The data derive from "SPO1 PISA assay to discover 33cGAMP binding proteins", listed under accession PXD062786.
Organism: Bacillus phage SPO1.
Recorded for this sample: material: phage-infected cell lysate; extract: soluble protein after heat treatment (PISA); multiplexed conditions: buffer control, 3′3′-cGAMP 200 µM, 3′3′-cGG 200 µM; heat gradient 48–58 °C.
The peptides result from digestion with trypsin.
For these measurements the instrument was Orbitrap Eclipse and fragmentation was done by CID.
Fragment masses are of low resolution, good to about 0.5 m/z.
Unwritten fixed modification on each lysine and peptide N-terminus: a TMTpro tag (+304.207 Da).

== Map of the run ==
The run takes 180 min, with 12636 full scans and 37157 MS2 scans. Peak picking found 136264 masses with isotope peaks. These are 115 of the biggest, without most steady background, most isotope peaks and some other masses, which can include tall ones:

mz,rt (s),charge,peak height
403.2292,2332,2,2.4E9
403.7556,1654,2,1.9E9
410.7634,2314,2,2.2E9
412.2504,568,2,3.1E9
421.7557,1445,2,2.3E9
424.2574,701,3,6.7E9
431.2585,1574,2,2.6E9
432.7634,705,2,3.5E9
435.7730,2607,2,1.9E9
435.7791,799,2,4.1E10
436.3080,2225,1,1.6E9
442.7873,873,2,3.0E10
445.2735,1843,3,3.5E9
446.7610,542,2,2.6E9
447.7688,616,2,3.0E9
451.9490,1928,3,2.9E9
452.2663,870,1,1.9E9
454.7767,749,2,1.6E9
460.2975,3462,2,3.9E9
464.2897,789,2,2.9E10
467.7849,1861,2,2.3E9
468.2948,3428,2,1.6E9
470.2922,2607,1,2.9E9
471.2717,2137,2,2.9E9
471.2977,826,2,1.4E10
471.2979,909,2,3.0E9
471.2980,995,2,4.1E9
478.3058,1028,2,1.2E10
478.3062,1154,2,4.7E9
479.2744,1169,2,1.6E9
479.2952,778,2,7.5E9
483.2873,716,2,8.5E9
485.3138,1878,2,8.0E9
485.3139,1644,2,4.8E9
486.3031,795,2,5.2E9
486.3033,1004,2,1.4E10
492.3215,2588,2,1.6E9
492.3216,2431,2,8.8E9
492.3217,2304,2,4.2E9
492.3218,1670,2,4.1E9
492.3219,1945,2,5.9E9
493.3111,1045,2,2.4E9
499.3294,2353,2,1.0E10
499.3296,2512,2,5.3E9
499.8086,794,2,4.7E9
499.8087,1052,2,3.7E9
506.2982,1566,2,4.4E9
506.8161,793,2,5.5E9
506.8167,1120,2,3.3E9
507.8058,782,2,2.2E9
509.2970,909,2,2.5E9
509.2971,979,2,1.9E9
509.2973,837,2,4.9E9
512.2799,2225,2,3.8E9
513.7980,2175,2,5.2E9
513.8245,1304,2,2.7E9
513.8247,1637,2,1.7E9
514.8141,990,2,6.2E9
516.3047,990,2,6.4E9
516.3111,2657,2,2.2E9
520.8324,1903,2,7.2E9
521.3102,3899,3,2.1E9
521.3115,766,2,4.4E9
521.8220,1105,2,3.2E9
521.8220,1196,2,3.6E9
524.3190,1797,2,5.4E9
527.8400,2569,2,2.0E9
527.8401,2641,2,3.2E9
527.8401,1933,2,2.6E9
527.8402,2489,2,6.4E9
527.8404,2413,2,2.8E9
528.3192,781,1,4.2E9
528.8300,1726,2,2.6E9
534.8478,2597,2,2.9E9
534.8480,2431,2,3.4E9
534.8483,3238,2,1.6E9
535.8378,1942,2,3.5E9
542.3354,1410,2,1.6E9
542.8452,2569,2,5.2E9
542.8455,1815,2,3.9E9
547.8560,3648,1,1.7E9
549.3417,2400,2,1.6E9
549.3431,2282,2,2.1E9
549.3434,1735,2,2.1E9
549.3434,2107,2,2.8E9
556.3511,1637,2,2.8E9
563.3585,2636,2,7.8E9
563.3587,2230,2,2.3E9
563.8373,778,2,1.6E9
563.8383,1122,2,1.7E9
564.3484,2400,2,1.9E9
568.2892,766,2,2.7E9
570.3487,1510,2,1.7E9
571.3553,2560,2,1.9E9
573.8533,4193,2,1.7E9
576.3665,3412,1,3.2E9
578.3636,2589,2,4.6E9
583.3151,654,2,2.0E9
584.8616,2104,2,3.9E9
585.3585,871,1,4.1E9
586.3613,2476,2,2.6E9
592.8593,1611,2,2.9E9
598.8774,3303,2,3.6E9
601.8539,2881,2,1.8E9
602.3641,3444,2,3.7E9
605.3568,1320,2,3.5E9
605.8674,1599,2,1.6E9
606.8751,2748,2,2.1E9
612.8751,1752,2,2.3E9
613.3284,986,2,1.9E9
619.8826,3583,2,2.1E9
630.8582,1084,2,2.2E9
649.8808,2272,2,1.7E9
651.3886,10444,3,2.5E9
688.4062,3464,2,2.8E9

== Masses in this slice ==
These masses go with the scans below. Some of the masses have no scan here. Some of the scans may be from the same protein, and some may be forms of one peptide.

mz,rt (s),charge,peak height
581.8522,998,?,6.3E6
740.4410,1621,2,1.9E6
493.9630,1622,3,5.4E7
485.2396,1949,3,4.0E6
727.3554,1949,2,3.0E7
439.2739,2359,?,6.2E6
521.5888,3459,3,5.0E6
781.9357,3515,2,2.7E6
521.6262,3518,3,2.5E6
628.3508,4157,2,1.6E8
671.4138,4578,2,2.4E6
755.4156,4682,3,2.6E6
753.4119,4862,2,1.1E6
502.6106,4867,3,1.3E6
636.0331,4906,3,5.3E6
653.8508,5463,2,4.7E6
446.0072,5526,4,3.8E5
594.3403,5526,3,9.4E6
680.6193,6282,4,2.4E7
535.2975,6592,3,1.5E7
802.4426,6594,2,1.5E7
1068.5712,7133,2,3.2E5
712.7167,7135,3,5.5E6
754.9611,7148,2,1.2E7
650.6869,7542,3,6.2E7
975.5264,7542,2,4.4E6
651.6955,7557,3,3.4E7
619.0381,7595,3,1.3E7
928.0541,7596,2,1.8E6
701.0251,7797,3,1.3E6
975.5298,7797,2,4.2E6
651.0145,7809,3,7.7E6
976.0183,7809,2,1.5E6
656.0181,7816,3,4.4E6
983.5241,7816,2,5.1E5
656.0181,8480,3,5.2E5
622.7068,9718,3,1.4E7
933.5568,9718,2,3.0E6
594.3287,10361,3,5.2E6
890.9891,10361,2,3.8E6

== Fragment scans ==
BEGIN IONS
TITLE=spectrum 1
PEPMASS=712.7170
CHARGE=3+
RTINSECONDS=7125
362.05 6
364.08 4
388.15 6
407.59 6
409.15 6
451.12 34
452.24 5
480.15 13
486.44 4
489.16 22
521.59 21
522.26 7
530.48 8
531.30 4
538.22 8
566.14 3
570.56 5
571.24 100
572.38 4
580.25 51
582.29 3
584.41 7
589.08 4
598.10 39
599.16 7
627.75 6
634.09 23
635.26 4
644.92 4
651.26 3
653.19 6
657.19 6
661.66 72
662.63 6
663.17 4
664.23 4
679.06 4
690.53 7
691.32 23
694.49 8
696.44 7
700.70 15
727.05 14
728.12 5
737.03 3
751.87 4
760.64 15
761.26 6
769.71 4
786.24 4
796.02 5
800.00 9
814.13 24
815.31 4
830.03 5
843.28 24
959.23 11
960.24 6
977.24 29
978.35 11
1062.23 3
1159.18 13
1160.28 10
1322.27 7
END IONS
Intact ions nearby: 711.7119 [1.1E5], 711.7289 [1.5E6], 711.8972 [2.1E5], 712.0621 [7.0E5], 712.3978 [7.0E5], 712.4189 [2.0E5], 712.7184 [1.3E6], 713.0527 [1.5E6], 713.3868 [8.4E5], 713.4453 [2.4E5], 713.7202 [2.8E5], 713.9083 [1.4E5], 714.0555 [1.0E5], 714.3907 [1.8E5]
Likeliest peptide: DTIPVETVYSEM(+15.99)K
Match probability: 0.99
Assignments: y1 +K 451.12, y2 +M(+15.99) 598.10, y3 +E 727.05, y4 +S 814.13, y5 +Y 977.24, y5(2+) 489.16, y7(2+) +TV 589.08, y10(2+) +PVE 751.87, b3 +DTI 634.09, b6(2+) +PVE 480.15, b8(2+) +TV 580.25, b9(2+) +Y 661.66, b11(2+) +SE 769.71, b12(2+) +M(+15.99) 843.28, b7-H2O(2+) 521.59, b8-H2O(2+) 571.24, b11-H2O(2+) 760.64, b6 or y5-H2O 959.23, y1 13C 452.24, y2 13C 599.16, b3 13C 635.26, y3 13C 728.12, y4 13C 815.31, y5 13C 978.35

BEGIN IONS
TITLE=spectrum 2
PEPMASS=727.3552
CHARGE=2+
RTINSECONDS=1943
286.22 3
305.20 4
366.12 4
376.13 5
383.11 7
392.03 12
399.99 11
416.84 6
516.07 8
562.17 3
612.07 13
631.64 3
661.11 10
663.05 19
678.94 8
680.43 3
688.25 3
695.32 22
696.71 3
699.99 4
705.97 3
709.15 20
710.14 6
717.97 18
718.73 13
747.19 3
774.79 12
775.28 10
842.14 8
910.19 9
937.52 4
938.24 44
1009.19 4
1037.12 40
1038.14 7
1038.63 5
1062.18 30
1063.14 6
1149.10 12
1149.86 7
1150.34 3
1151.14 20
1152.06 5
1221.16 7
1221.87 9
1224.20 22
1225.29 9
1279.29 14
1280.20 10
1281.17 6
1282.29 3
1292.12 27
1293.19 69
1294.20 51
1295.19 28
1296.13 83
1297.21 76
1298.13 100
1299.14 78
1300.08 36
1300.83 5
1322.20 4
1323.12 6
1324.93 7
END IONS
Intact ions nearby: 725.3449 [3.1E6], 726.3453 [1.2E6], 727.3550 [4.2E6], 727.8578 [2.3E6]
Likeliest peptide: SGM(+31.99)YYVNQR
Match probability: 0.90
Assignments: y3 +NQR 416.84, y4 +V 516.07, y5 +Y 678.94, y6 +Y 842.14, y8 +GM(+31.99) 1062.18, b1 +S 392.03, b3 +GM(+31.99) 612.07, b4 +Y 775.28, b5 +Y 938.24, b6 +V 1037.12, b7 +N 1151.14, b8 +Q 1279.29, y3-NH3 399.99, y5-H2O 661.11, a4 747.19, a5 910.19, a6 1009.19, prec-H2O(2+) 717.97, b6 13C 1038.14, y8 13C 1063.14, b7 13C 1152.06, b8 13C 1280.20

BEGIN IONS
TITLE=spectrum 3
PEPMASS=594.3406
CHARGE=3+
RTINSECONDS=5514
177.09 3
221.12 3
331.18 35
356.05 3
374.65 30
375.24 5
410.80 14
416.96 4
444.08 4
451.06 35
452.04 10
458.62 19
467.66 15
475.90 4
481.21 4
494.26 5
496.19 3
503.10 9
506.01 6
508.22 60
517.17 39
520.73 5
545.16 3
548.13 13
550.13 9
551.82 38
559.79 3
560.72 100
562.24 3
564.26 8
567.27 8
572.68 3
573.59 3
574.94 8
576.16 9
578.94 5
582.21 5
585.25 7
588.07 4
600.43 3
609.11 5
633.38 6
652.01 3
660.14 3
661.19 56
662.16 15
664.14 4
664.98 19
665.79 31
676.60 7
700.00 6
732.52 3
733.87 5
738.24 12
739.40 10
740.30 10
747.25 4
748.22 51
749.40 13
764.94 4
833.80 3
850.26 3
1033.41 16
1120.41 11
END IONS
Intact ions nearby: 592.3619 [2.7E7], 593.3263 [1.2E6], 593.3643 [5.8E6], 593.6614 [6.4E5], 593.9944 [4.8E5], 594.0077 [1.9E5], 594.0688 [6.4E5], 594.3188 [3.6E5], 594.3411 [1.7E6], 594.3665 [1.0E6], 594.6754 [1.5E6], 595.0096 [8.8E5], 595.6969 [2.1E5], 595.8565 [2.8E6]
Likeliest peptide: HFEDTVSPIK
Match probability: 0.99
Assignments: y1 +K 451.06, y2 +I 564.26, y3 +P 661.19, y3(2+) 331.18, y4 +S 748.22, y4(2+) 374.65, b4(2+) 416.96, b5(2+) +T 467.66, b6 +V 1033.41, b6(2+) 517.17, b7 +S 1120.41, b7(2+) 560.72, b8(2+) +P 609.11, b9(2+) +I 665.79, b5-H2O(2+) 458.62, b6-H2O(2+) 508.22, b7-H2O(2+) 551.82, y1 13C 452.04, y3 13C 662.16, y4 13C 749.40

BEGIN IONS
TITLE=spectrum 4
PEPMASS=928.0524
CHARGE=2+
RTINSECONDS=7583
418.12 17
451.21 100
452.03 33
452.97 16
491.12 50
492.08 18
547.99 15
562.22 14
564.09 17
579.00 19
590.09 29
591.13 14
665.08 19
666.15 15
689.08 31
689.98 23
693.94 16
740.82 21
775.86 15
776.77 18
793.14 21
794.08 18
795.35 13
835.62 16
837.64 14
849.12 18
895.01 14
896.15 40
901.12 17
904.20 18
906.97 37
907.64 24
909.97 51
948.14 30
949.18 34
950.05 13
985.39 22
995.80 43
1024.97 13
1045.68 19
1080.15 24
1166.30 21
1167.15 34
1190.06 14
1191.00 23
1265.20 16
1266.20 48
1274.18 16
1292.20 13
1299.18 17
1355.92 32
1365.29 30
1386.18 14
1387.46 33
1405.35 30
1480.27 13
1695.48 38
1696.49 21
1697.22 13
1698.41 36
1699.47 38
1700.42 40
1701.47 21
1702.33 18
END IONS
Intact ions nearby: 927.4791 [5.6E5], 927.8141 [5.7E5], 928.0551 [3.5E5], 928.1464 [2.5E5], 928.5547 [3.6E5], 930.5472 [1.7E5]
Likeliest peptide: SVVVSGDIETIK
Match probability: 0.99
Assignments: y1 +K 451.21, y5 907.64, b2 +SV 491.12, a3 562.22, y1 13C 452.03, b2 13C 492.08

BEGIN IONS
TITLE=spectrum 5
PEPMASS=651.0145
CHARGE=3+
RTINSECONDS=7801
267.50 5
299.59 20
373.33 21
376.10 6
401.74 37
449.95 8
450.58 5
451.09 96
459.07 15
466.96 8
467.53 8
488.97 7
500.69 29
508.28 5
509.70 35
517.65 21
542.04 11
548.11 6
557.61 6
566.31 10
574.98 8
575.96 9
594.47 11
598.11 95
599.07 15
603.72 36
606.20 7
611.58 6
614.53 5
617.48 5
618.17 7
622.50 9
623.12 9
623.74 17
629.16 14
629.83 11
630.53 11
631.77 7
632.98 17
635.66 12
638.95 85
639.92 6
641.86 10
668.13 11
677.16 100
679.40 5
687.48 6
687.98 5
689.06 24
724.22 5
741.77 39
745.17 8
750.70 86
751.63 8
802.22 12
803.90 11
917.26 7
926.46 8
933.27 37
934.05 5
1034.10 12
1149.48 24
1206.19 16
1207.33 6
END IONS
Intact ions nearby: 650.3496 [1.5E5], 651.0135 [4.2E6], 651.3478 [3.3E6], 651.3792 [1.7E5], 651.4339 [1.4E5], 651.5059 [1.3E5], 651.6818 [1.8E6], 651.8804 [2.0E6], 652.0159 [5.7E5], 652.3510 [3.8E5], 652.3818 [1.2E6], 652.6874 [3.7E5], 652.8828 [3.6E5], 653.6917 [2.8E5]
Likeliest peptide: ALSLN(+0.98)ETDGFM(+15.99)K
Match probability: 0.95
Assignments: y1 +K 451.09, y2 +M(+15.99) 598.11, y2(2+) 299.59, y3 +F 745.17, y3(2+) 373.33, y4 +G 802.22, y4(2+) 401.74, y5 +D 917.26, y5(2+) 459.07, y6(2+) +T 509.70, y9(2+) +LN(+0.98)E 687.98, b1 +A 376.10, b2 +L 488.97, b3 +S 575.96, b4 +L 689.06, b6 +N(+0.98)E 933.27, b6(2+) 467.53, b7(2+) +T 517.65, b8 +D 1149.48, b8(2+) 574.98, b9(2+) +G 603.72, b10(2+) +F 677.16, b11(2+) +M(+15.99) 750.70, y6-H2O(2+) 500.69, b8-H2O(2+) 566.31, b10-H2O(2+) 668.13, b11-H2O(2+) 741.77, a3 548.11, y2 13C 599.07

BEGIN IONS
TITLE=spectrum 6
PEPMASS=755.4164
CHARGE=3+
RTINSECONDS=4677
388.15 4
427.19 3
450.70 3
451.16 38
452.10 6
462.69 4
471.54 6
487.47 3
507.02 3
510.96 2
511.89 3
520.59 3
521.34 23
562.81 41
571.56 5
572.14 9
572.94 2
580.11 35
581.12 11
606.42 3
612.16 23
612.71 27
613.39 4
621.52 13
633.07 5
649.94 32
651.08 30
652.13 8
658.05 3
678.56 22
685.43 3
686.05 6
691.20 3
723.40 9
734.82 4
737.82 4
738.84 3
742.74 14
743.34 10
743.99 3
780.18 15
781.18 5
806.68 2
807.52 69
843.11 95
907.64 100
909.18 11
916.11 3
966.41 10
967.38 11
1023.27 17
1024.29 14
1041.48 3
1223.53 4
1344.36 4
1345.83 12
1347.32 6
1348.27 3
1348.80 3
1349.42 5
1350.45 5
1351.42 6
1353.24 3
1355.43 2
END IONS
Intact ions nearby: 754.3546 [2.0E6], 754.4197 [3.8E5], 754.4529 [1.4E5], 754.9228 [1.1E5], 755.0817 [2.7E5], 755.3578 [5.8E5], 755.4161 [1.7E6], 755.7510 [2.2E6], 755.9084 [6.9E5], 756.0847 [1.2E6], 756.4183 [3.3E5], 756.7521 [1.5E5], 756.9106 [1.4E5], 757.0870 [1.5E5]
Likeliest peptide: HGGTITAVTVGGEEAEK
Match probability: 0.99
Assignments: y1 +K 451.16, y2 +E 580.11, y4 +EA 780.18, y5 +E 909.18, y6 +G 966.41, y7 +G 1023.27, b7(2+) 471.54, b8 +V 1041.48, b8(2+) 521.34, b9(2+) +T 572.14, b10(2+) +V 621.52, b11(2+) +G 649.94, b12 +G 1355.43, b12(2+) 678.56, b13(2+) +E 742.74, b14(2+) +E 807.52, b15(2+) +A 843.11, b16(2+) +E 907.64, y3-H2O 633.07, b9-H2O(2+) 562.81, y9(2+) or b10-H2O(2+) 612.16, y1 13C 452.10, y2 13C 581.12, y4 13C 781.18, y7 13C 1024.29

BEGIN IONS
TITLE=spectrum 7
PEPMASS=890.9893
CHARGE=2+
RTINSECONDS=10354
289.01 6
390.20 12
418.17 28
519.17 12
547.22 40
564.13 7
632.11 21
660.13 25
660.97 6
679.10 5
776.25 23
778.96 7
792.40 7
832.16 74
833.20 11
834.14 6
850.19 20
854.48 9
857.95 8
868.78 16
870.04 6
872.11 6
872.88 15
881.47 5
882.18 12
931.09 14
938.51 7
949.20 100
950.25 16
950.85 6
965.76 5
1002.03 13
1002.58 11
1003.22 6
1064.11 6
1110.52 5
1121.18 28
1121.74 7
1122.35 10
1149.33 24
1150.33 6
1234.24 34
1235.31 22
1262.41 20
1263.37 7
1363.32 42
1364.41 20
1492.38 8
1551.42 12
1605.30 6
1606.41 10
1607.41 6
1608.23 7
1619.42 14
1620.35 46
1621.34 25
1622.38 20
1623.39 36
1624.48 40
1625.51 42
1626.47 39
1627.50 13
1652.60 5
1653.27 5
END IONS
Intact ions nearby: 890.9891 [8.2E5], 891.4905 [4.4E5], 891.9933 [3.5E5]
Likeliest peptide: LEIGDVAFITENR
Match probability: 0.99
Assignments: y2 +NR 289.01, y6 778.96, y7 +A 850.19, y8 +V 949.20, y9 +D 1064.11, y10 +G 1121.18, y11 +I 1234.24, y12 +E 1363.32, b1 +L 418.17, b2 +E 547.22, b3 +I 660.13, b5 +GD 832.16, b8 +VAF 1149.33, b9 +I 1262.41, b11 +TE 1492.38, b12 +N 1606.41, y6(2+) or a1 390.20, a2 or y4 519.17, y5 or a3 632.11, b6 or y8-H2O 931.09, b3 13C 660.97, b5 13C 833.20, y8 13C 950.25, b8 13C 1150.33, y11 13C 1235.31, b9 13C 1263.37, y12 13C 1364.41, b12 13C 1607.41

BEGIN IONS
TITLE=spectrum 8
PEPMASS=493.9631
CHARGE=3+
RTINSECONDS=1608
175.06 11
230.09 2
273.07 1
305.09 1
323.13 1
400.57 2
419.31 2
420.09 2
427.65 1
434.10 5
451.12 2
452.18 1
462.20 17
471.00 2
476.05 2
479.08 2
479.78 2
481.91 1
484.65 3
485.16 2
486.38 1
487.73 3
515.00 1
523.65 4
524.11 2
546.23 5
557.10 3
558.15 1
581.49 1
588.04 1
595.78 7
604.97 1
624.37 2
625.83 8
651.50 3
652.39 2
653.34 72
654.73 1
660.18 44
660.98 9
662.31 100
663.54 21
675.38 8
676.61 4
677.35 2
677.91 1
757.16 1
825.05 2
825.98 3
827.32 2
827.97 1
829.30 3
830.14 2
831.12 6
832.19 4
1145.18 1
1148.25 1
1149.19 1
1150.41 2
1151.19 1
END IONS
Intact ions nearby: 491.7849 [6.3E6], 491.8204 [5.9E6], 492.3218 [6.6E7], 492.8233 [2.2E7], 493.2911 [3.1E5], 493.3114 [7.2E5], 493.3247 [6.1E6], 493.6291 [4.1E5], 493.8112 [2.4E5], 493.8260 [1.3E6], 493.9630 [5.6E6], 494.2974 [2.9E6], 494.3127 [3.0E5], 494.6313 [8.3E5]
Likeliest peptide: EGKPAVDR
Match probability: 0.90
Assignments: y1 +R 175.06, y5 557.10, y7(2+) +GK 523.65, b1 +E 434.10, b3(2+) +GK 462.20, b5(2+) +PA 546.23, b6(2+) +V 595.78, b7(2+) +D 653.34, y5 13C 558.15

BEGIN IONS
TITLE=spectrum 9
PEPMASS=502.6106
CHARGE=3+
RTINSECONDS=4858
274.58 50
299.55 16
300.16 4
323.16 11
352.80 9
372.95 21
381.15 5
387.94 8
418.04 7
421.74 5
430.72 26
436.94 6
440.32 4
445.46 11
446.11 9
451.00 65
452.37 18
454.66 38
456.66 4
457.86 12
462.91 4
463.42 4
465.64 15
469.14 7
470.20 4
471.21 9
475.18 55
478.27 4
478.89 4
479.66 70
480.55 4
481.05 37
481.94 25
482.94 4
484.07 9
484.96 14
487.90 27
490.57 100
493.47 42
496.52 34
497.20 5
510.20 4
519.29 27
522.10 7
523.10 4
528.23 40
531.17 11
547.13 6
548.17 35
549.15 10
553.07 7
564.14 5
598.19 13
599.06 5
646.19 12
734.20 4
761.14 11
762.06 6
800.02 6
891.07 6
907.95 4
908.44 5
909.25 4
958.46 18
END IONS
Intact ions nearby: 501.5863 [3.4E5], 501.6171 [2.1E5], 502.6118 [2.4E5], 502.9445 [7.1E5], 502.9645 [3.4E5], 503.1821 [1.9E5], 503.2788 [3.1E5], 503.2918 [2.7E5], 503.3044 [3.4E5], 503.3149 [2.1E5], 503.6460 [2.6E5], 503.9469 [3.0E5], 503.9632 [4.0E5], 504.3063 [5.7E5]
Likeliest peptide: LIDDM(+15.99)M(+15.99)K
Match probability: 0.99
Assignments: y1 +K 451.00, y2 +M(+15.99) 598.19, y2(2+) 299.55, y3(2+) +M(+15.99) 372.95, y4(2+) +D 430.72, y5(2+) +D 487.90, b1 +L 418.04, b2 +I 531.17, b3 +D 646.19, b4 +D 761.14, b4(2+) 381.15, b5 +M(+15.99) 908.44, b5(2+) 454.66, b6(2+) +M(+15.99) 528.23, b6-H2O(2+) 519.29, prec-H2O(3+) 496.52, y2 13C 599.06, b4 13C 762.06

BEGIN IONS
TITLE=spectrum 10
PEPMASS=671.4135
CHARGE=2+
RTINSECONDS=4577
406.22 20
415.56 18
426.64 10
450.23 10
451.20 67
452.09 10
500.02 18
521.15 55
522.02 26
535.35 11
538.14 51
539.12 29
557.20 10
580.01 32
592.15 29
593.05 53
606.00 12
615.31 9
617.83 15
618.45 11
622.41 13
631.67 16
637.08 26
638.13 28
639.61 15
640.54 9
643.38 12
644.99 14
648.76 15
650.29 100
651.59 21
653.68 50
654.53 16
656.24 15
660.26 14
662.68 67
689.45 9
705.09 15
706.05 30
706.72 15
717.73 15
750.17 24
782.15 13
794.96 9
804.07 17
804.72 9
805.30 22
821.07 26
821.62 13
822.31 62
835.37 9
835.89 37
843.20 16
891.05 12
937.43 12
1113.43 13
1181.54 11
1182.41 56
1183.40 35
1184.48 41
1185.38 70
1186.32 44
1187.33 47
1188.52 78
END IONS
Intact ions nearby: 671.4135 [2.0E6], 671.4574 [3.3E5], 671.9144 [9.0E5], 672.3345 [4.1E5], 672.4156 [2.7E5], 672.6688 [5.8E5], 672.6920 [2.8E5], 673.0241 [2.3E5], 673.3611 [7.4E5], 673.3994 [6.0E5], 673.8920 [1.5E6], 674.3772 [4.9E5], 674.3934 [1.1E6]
Likeliest peptide: TDALVSK
Match probability: 0.99
Assignments: y1 +K 451.20, y2 +S 538.14, y3 +V 637.08, y4 +L 750.17, b1 +T 406.22, b2 +D 521.15, b3 +A 592.15, b4 +L 705.09, y1 13C 452.09, b2 13C 522.02

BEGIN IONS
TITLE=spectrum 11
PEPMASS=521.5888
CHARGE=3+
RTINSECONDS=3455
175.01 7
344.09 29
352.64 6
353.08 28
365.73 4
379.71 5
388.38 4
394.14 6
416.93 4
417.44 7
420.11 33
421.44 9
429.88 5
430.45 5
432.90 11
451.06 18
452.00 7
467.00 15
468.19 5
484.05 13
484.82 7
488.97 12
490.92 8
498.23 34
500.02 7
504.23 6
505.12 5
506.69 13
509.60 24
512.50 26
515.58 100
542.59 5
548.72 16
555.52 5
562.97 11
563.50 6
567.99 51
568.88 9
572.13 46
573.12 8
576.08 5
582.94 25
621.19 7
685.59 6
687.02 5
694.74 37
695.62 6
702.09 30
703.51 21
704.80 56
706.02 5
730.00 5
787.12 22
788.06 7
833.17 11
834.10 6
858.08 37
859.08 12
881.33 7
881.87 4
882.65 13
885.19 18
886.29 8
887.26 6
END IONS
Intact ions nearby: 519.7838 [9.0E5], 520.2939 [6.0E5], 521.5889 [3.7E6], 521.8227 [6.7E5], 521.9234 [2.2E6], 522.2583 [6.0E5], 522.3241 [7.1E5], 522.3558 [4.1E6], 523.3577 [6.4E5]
Likeliest peptide: DYFGAHTYER
Match probability: 0.99
Assignments: y1 +R 175.01, y3 +YE 467.00, y4 +T 567.99, y5(2+) +H 353.08, y6(2+) +A 388.38, y7 +G 833.17, y7(2+) 416.93, y9(2+) +YF 572.13, b1 +D 420.11, b2 +Y 582.94, b3 +F 730.00, b4 +G 787.12, b5 +A 858.08, b6(2+) +H 498.23, b7(2+) +T 548.72, b9(2+) +YE 694.74, y5-H2O(2+) 344.09, b6-H2O(2+) 488.97, a3 702.09, prec-H2O(3+) 515.58, y3 13C 468.19, y4 13C 568.88, b4 13C 788.06, y7 13C 834.10, b5 13C 859.08

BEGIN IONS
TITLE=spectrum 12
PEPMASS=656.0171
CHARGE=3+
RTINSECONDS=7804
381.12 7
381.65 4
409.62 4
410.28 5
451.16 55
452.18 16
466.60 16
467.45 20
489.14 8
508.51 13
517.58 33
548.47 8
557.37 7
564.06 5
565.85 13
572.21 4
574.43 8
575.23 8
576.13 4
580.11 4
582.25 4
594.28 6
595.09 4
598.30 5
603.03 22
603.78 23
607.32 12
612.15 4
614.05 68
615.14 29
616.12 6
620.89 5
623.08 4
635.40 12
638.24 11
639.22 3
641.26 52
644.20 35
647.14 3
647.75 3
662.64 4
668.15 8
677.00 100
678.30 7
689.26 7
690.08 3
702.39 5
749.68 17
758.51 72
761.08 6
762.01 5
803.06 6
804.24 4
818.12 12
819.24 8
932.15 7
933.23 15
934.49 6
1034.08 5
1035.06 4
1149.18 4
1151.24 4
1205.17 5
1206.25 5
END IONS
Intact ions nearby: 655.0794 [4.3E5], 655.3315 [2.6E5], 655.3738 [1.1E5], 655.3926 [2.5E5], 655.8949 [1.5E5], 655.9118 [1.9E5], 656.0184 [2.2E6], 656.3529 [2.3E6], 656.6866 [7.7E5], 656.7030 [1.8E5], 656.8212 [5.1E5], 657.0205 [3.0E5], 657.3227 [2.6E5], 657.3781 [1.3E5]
Relative to scan 5, this peptide measures about 15.01 Da heavier. Shared peaks include scan 5's b2, b4, b10(2+) and y1. Shifted by that mass, divided by the ion's charge: scan 5's b11(2+) to 758.51, y3(2+) to 381.12, y4(2+) to 409.62.
Likeliest peptide: ALSLNETDGFM(+31.99)K
Match probability: 0.90
Assignments: y1 +K 451.16, y2 +M(+31.99) 614.05, y3(2+) +F 381.12, y4 +G 818.12, y4(2+) 409.62, y5 +D 933.23, y7(2+) +ET 582.25, b2 +AL 489.14, b4 +SL 689.26, b6(2+) +NE 466.60, b8(2+) +TD 574.43, b9(2+) +G 603.03, b10(2+) +F 677.00, b11(2+) +M(+31.99) 758.51, b8-H2O(2+) 565.85, y6(2+) or b7(2+) 517.58, b10-H2O(2+) or b10-NH3(2+) 668.15, b11-H2O(2+) or b11-NH3(2+) 749.68, y1 13C 452.18, y2 13C 615.14, b4 13C 690.08, y4 13C 819.24

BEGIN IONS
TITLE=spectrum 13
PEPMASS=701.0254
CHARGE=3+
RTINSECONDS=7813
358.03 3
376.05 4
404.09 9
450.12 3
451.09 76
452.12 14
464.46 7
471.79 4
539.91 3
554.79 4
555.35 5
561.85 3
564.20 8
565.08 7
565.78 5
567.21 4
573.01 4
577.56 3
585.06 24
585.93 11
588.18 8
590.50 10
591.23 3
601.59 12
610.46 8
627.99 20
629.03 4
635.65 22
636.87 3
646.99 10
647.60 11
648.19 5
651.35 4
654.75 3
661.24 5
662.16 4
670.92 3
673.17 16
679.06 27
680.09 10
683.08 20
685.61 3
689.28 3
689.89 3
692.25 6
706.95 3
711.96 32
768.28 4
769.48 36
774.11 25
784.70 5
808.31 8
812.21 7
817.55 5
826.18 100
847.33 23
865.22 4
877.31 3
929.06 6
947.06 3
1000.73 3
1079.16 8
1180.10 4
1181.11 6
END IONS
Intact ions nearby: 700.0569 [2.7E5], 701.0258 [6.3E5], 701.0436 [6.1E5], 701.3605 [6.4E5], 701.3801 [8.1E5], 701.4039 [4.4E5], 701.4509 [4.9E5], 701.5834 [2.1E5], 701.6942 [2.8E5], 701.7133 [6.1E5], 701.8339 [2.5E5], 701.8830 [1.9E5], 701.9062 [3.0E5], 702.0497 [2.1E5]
Likeliest peptide: M(+15.99)GYTYDEIEDLK
Match probability: 0.99
Assignments: y1 +K 451.09, y2 +L 564.20, y4 +ED 808.31, b7(2+) 590.50, b8(2+) +I 647.60, b9(2+) +E 711.96, b10(2+) +D 769.48, b11(2+) +L 826.18, y3-H2O 661.24

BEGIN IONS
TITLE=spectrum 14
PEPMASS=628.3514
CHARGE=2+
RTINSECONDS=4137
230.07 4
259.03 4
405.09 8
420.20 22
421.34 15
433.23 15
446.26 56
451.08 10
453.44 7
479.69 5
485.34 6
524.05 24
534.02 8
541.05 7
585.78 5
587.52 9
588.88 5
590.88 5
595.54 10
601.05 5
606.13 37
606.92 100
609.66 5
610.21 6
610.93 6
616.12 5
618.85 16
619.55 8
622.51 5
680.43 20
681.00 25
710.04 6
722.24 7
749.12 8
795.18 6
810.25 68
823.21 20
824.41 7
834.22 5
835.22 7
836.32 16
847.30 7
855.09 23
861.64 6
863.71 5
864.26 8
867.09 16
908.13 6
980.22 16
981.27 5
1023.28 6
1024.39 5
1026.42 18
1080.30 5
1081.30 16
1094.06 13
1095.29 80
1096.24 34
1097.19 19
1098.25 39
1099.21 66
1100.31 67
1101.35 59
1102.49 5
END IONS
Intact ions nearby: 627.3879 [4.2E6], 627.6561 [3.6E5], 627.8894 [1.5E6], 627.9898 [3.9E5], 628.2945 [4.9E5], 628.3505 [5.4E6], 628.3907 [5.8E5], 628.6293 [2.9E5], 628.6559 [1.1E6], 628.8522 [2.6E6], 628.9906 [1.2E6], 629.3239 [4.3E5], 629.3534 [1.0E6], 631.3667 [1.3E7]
Likeliest peptide: QTFEGLTR
Match probability: 0.99
Assignments: y4 446.26, y6 +FE 722.24, y7 +T 823.21, b1 +Q 433.23, b2 +T 534.02, b3 +F 681.00, b4 +E 810.25, b5 +G 867.09, b6 +L 980.22, b7 +T 1081.30, y2-NH3 259.03, a1 405.09, b6 13C 981.27

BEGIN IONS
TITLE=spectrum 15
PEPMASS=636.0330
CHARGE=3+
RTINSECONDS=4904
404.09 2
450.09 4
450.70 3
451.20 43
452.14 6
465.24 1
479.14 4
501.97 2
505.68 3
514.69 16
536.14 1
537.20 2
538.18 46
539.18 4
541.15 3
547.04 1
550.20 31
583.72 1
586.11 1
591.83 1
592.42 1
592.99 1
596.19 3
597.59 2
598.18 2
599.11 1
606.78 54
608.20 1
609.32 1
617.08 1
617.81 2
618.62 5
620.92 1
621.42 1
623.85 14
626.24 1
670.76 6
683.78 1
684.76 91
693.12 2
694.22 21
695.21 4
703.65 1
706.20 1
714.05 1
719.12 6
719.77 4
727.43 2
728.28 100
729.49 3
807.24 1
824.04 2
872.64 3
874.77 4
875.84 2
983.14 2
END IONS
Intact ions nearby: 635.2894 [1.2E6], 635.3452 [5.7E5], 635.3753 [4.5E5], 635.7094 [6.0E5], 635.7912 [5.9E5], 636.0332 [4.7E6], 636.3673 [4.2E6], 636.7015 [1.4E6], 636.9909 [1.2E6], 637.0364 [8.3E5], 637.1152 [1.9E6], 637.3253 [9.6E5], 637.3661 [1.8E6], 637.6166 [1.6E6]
Likeliest peptide: HTGEEVAALGVSK
Match probability: 0.98
Assignments: y1 +K 451.20, y2 +S 538.18, y4 +GV 694.22, b6(2+) 479.14, b7(2+) +A 514.69, b8(2+) +A 550.20, b9(2+) +L 606.78, b11(2+) +GV 684.76, b12(2+) +S 728.28, y1 13C 452.14, y2 13C 539.18, y4 13C 695.21

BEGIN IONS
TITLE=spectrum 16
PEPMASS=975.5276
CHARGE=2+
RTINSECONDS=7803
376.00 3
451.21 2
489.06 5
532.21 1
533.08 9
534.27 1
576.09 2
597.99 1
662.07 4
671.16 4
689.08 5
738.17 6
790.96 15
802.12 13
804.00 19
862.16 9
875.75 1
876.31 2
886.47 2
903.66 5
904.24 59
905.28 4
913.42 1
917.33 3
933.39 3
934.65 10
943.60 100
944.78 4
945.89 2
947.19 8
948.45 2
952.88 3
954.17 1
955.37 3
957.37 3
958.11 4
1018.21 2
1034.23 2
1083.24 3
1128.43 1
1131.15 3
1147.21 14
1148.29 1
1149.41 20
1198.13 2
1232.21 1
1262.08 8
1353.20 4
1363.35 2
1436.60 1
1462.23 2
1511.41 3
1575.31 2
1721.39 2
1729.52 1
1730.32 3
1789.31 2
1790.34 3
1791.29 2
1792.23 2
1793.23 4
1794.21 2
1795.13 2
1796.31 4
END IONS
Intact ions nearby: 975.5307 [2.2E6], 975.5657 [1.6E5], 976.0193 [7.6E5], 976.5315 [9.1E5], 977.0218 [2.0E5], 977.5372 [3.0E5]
Relative to scan 5, the neutral mass is about 0.98 Da lighter. Shared peaks include scan 5's b1, b2, b3, b4, y4 and y5.
Likeliest peptide: ALSLNETDGFM(+15.99)K
Match probability: 0.90
Assignments: y4 802.12, y5 +D 917.33, y7 +ET 1147.21, b1 +A 376.00, b2 +L 489.06, b3 +S 576.09, b4 +L 689.08, b4-H2O 671.16, a6 904.24

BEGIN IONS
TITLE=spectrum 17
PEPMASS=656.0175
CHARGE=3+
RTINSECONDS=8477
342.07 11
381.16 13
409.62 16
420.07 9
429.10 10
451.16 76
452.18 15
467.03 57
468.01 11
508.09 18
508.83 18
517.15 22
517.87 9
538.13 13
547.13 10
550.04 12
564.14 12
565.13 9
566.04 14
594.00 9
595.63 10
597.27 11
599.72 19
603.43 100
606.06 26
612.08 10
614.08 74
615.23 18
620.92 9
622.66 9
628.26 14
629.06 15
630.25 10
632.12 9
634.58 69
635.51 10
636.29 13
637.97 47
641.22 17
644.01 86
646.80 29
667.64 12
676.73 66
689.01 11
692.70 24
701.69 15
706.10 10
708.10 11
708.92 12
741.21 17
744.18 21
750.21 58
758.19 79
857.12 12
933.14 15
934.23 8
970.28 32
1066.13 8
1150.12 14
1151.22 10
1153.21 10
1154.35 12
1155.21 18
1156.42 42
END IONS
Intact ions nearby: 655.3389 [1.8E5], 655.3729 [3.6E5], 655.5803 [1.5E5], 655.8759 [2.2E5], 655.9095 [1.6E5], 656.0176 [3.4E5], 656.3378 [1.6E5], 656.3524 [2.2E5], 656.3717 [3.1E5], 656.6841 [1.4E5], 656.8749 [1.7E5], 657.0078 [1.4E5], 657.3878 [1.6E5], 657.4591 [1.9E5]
The same precursor as scan 12, but 11 min later. Recurring here: that scan's b6(2+), b9(2+), b10(2+), b11(2+), y1 and y2.
Likeliest peptide: ALSLNETDGFM(+31.99)K
Match probability: 0.90
Assignments: y1 +K 451.16, y2 +M(+31.99) 614.08, b6(2+) 467.03, b9(2+) +TDG 603.43, b10(2+) +F 676.73, b11(2+) +M(+31.99) 758.19, y1 13C 452.18, y2 13C 615.23

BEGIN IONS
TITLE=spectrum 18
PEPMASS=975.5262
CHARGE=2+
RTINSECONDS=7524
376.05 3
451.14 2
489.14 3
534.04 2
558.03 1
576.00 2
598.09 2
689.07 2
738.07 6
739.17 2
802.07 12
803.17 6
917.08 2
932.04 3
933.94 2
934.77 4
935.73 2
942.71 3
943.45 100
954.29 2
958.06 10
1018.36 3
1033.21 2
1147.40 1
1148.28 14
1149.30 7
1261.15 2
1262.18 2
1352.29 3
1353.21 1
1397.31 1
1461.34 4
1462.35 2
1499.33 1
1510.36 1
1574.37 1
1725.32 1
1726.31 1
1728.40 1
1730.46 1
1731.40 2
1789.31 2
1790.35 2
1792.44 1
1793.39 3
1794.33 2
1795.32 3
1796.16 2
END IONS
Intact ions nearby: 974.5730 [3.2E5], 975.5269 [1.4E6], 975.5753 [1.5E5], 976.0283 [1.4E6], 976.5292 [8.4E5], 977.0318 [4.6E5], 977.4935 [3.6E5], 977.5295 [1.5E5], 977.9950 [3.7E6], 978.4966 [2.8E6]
Same precursor as scan 16, but 5 min earlier. The peaks in common include that scan's b1, b2, b3, b4 and y4.
Likeliest peptide: ALSLNETDGFM(+15.99)K
Match probability: 0.99
Assignments: y2 +M(+15.99)K 598.09, y4 +GF 802.07, y6 +TD 1018.36, y8 +NE 1261.15, y10 +SL 1461.34, b1 +A 376.05, b2 +L 489.14, b3 +S 576.00, b4 +L 689.07, b6 +NE 932.04, b7 +T 1033.21, b8 +D 1148.28, b10 +GF 1352.29, b8 13C 1149.30, y8 13C 1262.18, b10 13C 1353.21, y10 13C 1462.35

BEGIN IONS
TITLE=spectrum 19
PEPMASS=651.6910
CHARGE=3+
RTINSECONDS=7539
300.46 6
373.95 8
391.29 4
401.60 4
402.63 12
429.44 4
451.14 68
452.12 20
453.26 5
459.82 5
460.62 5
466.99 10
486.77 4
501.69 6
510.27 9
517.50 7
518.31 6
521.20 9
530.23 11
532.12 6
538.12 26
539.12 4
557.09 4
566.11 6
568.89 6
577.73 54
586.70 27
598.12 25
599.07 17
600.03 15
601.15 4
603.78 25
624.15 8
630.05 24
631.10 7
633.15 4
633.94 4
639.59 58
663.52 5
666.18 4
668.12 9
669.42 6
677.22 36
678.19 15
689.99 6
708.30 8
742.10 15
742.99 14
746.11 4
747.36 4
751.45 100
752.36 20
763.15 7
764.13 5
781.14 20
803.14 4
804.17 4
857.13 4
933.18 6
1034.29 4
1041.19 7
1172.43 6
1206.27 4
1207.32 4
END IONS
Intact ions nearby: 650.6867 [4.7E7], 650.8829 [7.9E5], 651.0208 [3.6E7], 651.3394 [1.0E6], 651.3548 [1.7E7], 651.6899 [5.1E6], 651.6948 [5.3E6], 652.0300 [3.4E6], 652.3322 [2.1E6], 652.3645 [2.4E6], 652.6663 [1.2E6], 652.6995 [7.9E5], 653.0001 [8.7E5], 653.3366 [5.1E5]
Likeliest peptide: ALSLNETDGFM(+15.99)K with an M+3 precursor
Match probability: 0.50
Alternative assignments: NLPDIDSIDQSK, probability 0.05; none of these, probability 0.45
Assignments under the best match: y1 +K 451.14, y2 +M(+15.99) 598.12, b6(2+) 466.99, b7(2+) +T 517.50, b9(2+) +DG 603.78, b10(2+) +F 677.22, b10-H2O(2+) 668.12, y1 13C 452.12

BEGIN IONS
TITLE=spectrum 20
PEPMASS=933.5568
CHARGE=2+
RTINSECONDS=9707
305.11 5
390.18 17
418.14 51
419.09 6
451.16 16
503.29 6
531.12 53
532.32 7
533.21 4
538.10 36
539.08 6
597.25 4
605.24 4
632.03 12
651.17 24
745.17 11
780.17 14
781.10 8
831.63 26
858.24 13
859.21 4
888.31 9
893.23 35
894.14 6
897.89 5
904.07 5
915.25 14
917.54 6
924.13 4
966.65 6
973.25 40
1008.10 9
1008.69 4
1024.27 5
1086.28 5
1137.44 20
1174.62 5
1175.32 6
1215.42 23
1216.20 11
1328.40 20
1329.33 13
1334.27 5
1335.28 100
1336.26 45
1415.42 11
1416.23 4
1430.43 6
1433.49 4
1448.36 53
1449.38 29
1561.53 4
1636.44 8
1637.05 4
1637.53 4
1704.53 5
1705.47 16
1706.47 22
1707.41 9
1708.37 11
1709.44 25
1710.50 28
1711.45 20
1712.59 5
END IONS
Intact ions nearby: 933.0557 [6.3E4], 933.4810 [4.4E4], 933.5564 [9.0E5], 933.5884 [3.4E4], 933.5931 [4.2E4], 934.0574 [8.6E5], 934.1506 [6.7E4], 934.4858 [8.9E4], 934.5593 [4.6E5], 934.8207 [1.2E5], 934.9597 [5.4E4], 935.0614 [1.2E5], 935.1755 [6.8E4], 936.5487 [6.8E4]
Likeliest peptide: ILPTEDLEISK
Match probability: 0.99
Assignments: y1 +K 451.16, y2 +S 538.10, y3 +I 651.17, y4 +E 780.17, y5 +L 893.23, y6 +D 1008.10, y7 +E 1137.44, y9 +PT 1335.28, y10 +L 1448.36, b1 +I 418.14, b2 +L 531.12, b5 +PTE 858.24, b6 +D 973.25, b7 +L 1086.28, b8 +E 1215.42, b9 +I 1328.40, b10 +S 1415.42, y10-H2O 1430.43, a1 390.18, a2 503.29, b1 13C 419.09, y2 13C 539.08, y4 13C 781.10, b5 13C 859.21, y5 13C 894.14, b9 13C 1329.33, y9 13C 1336.26, b10 13C 1416.23, y10 13C 1449.38

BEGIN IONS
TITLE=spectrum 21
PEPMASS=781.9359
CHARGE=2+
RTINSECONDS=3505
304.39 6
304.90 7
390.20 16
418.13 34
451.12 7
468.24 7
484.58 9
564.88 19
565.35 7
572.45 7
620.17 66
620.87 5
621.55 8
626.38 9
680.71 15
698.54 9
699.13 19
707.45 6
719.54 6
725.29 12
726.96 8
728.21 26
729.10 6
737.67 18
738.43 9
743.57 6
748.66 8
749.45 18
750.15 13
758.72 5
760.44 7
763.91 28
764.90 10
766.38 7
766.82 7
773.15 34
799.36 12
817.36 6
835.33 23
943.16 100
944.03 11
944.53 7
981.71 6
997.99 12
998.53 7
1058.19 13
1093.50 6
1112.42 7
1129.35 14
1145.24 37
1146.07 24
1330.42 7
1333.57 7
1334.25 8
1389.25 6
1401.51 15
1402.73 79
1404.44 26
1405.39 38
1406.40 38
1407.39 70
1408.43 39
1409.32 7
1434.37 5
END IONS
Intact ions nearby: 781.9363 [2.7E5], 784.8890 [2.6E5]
Likeliest peptide: ISDSQYNK
Match probability: 0.99
Assignments: y1 +K 451.12, y2 +N 565.35, y3 +Y 728.21, y5 +SQ 943.16, y6 +D 1058.19, y7 +S 1145.24, b1 +I 418.13, b3 +SD 620.17, b4 +S 707.45, b5 +Q 835.33, b6 +Y 998.53, b7 +N 1112.42, b5-H2O 817.36, a1 390.20, prec-H2O(2+) 773.15, y3 13C 729.10, y5 13C 944.03, y7 13C 1146.07

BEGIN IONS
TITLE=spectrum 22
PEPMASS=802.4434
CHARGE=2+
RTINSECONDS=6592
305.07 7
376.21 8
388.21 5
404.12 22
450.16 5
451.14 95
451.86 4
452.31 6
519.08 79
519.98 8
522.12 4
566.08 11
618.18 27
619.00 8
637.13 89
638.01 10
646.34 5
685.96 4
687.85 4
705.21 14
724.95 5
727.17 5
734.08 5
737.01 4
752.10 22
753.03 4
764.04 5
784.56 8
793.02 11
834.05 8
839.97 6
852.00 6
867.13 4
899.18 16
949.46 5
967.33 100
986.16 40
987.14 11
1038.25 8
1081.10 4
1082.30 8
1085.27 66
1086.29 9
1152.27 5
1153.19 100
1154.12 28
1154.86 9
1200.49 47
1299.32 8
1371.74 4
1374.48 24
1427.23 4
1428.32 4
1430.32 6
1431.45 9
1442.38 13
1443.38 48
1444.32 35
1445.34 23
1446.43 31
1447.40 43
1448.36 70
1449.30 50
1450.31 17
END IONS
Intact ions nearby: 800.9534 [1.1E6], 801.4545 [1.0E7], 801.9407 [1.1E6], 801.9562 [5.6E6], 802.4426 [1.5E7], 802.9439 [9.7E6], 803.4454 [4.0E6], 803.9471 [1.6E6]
Likeliest peptide: VDVSFDADK
Match probability: 0.99
Assignments: y1 +K 451.14, y2 +D 566.08, y3 +A 637.13, y4 +D 752.10, y5 +F 899.18, y5(2+) 450.16, y6 +S 986.16, y7 +V 1085.27, y8 +D 1200.49, b1 +V 404.12, b2 +D 519.08, b3 +V 618.18, b4 +S 705.21, b6 +FD 967.33, b7 +A 1038.25, b8 +D 1153.19, y4-H2O 734.08, b6-H2O 949.46, a1 376.21, prec-H2O(2+) 793.02, b2 13C 519.98, b3 13C 619.00, y3 13C 638.01, y4 13C 753.03, y6 13C 987.14, y7 13C 1086.29, b8 13C 1154.12

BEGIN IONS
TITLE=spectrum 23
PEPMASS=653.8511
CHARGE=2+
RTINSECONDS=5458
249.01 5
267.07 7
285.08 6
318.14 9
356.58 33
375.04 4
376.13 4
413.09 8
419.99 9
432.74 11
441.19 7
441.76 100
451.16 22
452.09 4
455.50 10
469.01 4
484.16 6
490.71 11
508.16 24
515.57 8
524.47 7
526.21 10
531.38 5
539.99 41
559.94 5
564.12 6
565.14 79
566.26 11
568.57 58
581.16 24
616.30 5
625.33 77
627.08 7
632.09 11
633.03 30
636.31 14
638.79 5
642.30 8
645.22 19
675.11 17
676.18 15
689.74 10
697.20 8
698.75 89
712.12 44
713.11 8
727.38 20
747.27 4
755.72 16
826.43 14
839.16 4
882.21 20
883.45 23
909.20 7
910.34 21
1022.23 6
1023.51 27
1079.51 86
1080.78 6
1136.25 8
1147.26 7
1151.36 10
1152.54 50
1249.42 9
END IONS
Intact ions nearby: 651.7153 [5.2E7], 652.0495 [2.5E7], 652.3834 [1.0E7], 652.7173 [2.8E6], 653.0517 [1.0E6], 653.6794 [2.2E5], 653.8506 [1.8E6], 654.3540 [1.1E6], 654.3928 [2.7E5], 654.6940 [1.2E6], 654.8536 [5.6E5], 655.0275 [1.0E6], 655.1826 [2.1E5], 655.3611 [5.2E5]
Likeliest peptide: AAIDYAIEH
Match probability: 0.75
Alternative assignments: none of these, probability 0.25
Assignments: y2 +EH 285.08, y5 +YAI 632.09, y6 +D 747.27, y2-H2O 267.07, y4-H2O 451.16, y4-H2O 13C 452.09

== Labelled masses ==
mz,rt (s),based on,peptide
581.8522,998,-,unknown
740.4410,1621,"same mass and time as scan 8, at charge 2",EGKPAVDR
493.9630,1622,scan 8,EGKPAVDR
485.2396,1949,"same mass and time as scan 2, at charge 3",SGM(+31.99)YYVNQR
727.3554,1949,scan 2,SGM(+31.99)YYVNQR
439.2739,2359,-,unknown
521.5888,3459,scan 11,DYFGAHTYER
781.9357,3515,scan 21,ISDSQYNK
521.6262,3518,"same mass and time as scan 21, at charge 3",ISDSQYNK
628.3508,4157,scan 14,QTFEGLTR
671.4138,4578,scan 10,TDALVSK
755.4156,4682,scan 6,HGGTITAVTVGGEEAEK
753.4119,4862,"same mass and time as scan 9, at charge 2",LIDDM(+15.99)M(+15.99)K
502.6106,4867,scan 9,LIDDM(+15.99)M(+15.99)K
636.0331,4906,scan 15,HTGEEVAALGVSK
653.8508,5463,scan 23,AAIDYAIEH (uncertain)
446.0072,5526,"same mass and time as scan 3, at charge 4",HFEDTVSPIK
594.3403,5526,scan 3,HFEDTVSPIK
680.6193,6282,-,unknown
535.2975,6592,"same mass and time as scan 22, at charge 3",VDVSFDADK
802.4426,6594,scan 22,VDVSFDADK
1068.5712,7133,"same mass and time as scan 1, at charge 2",DTIPVETVYSEM(+15.99)K
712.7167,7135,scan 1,DTIPVETVYSEM(+15.99)K
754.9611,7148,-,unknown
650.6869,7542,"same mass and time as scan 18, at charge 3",ALSLNETDGFM(+15.99)K
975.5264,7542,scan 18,ALSLNETDGFM(+15.99)K
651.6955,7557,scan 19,ALSLNETDGFM(+15.99)K with an M+3 precursor (uncertain)
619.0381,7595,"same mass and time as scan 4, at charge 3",SVVVSGDIETIK
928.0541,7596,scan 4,SVVVSGDIETIK
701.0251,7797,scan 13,M(+15.99)GYTYDEIEDLK
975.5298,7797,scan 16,ALSLNETDGFM(+15.99)K
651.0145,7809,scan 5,ALSLN(+0.98)ETDGFM(+15.99)K
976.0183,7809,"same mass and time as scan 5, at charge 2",ALSLN(+0.98)ETDGFM(+15.99)K
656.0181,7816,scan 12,ALSLNETDGFM(+31.99)K
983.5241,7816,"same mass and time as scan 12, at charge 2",ALSLNETDGFM(+31.99)K
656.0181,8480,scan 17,ALSLNETDGFM(+31.99)K
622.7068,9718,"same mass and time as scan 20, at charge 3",ILPTEDLEISK
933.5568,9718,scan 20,ILPTEDLEISK
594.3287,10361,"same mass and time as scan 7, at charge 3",LEIGDVAFITENR
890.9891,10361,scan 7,LEIGDVAFITENR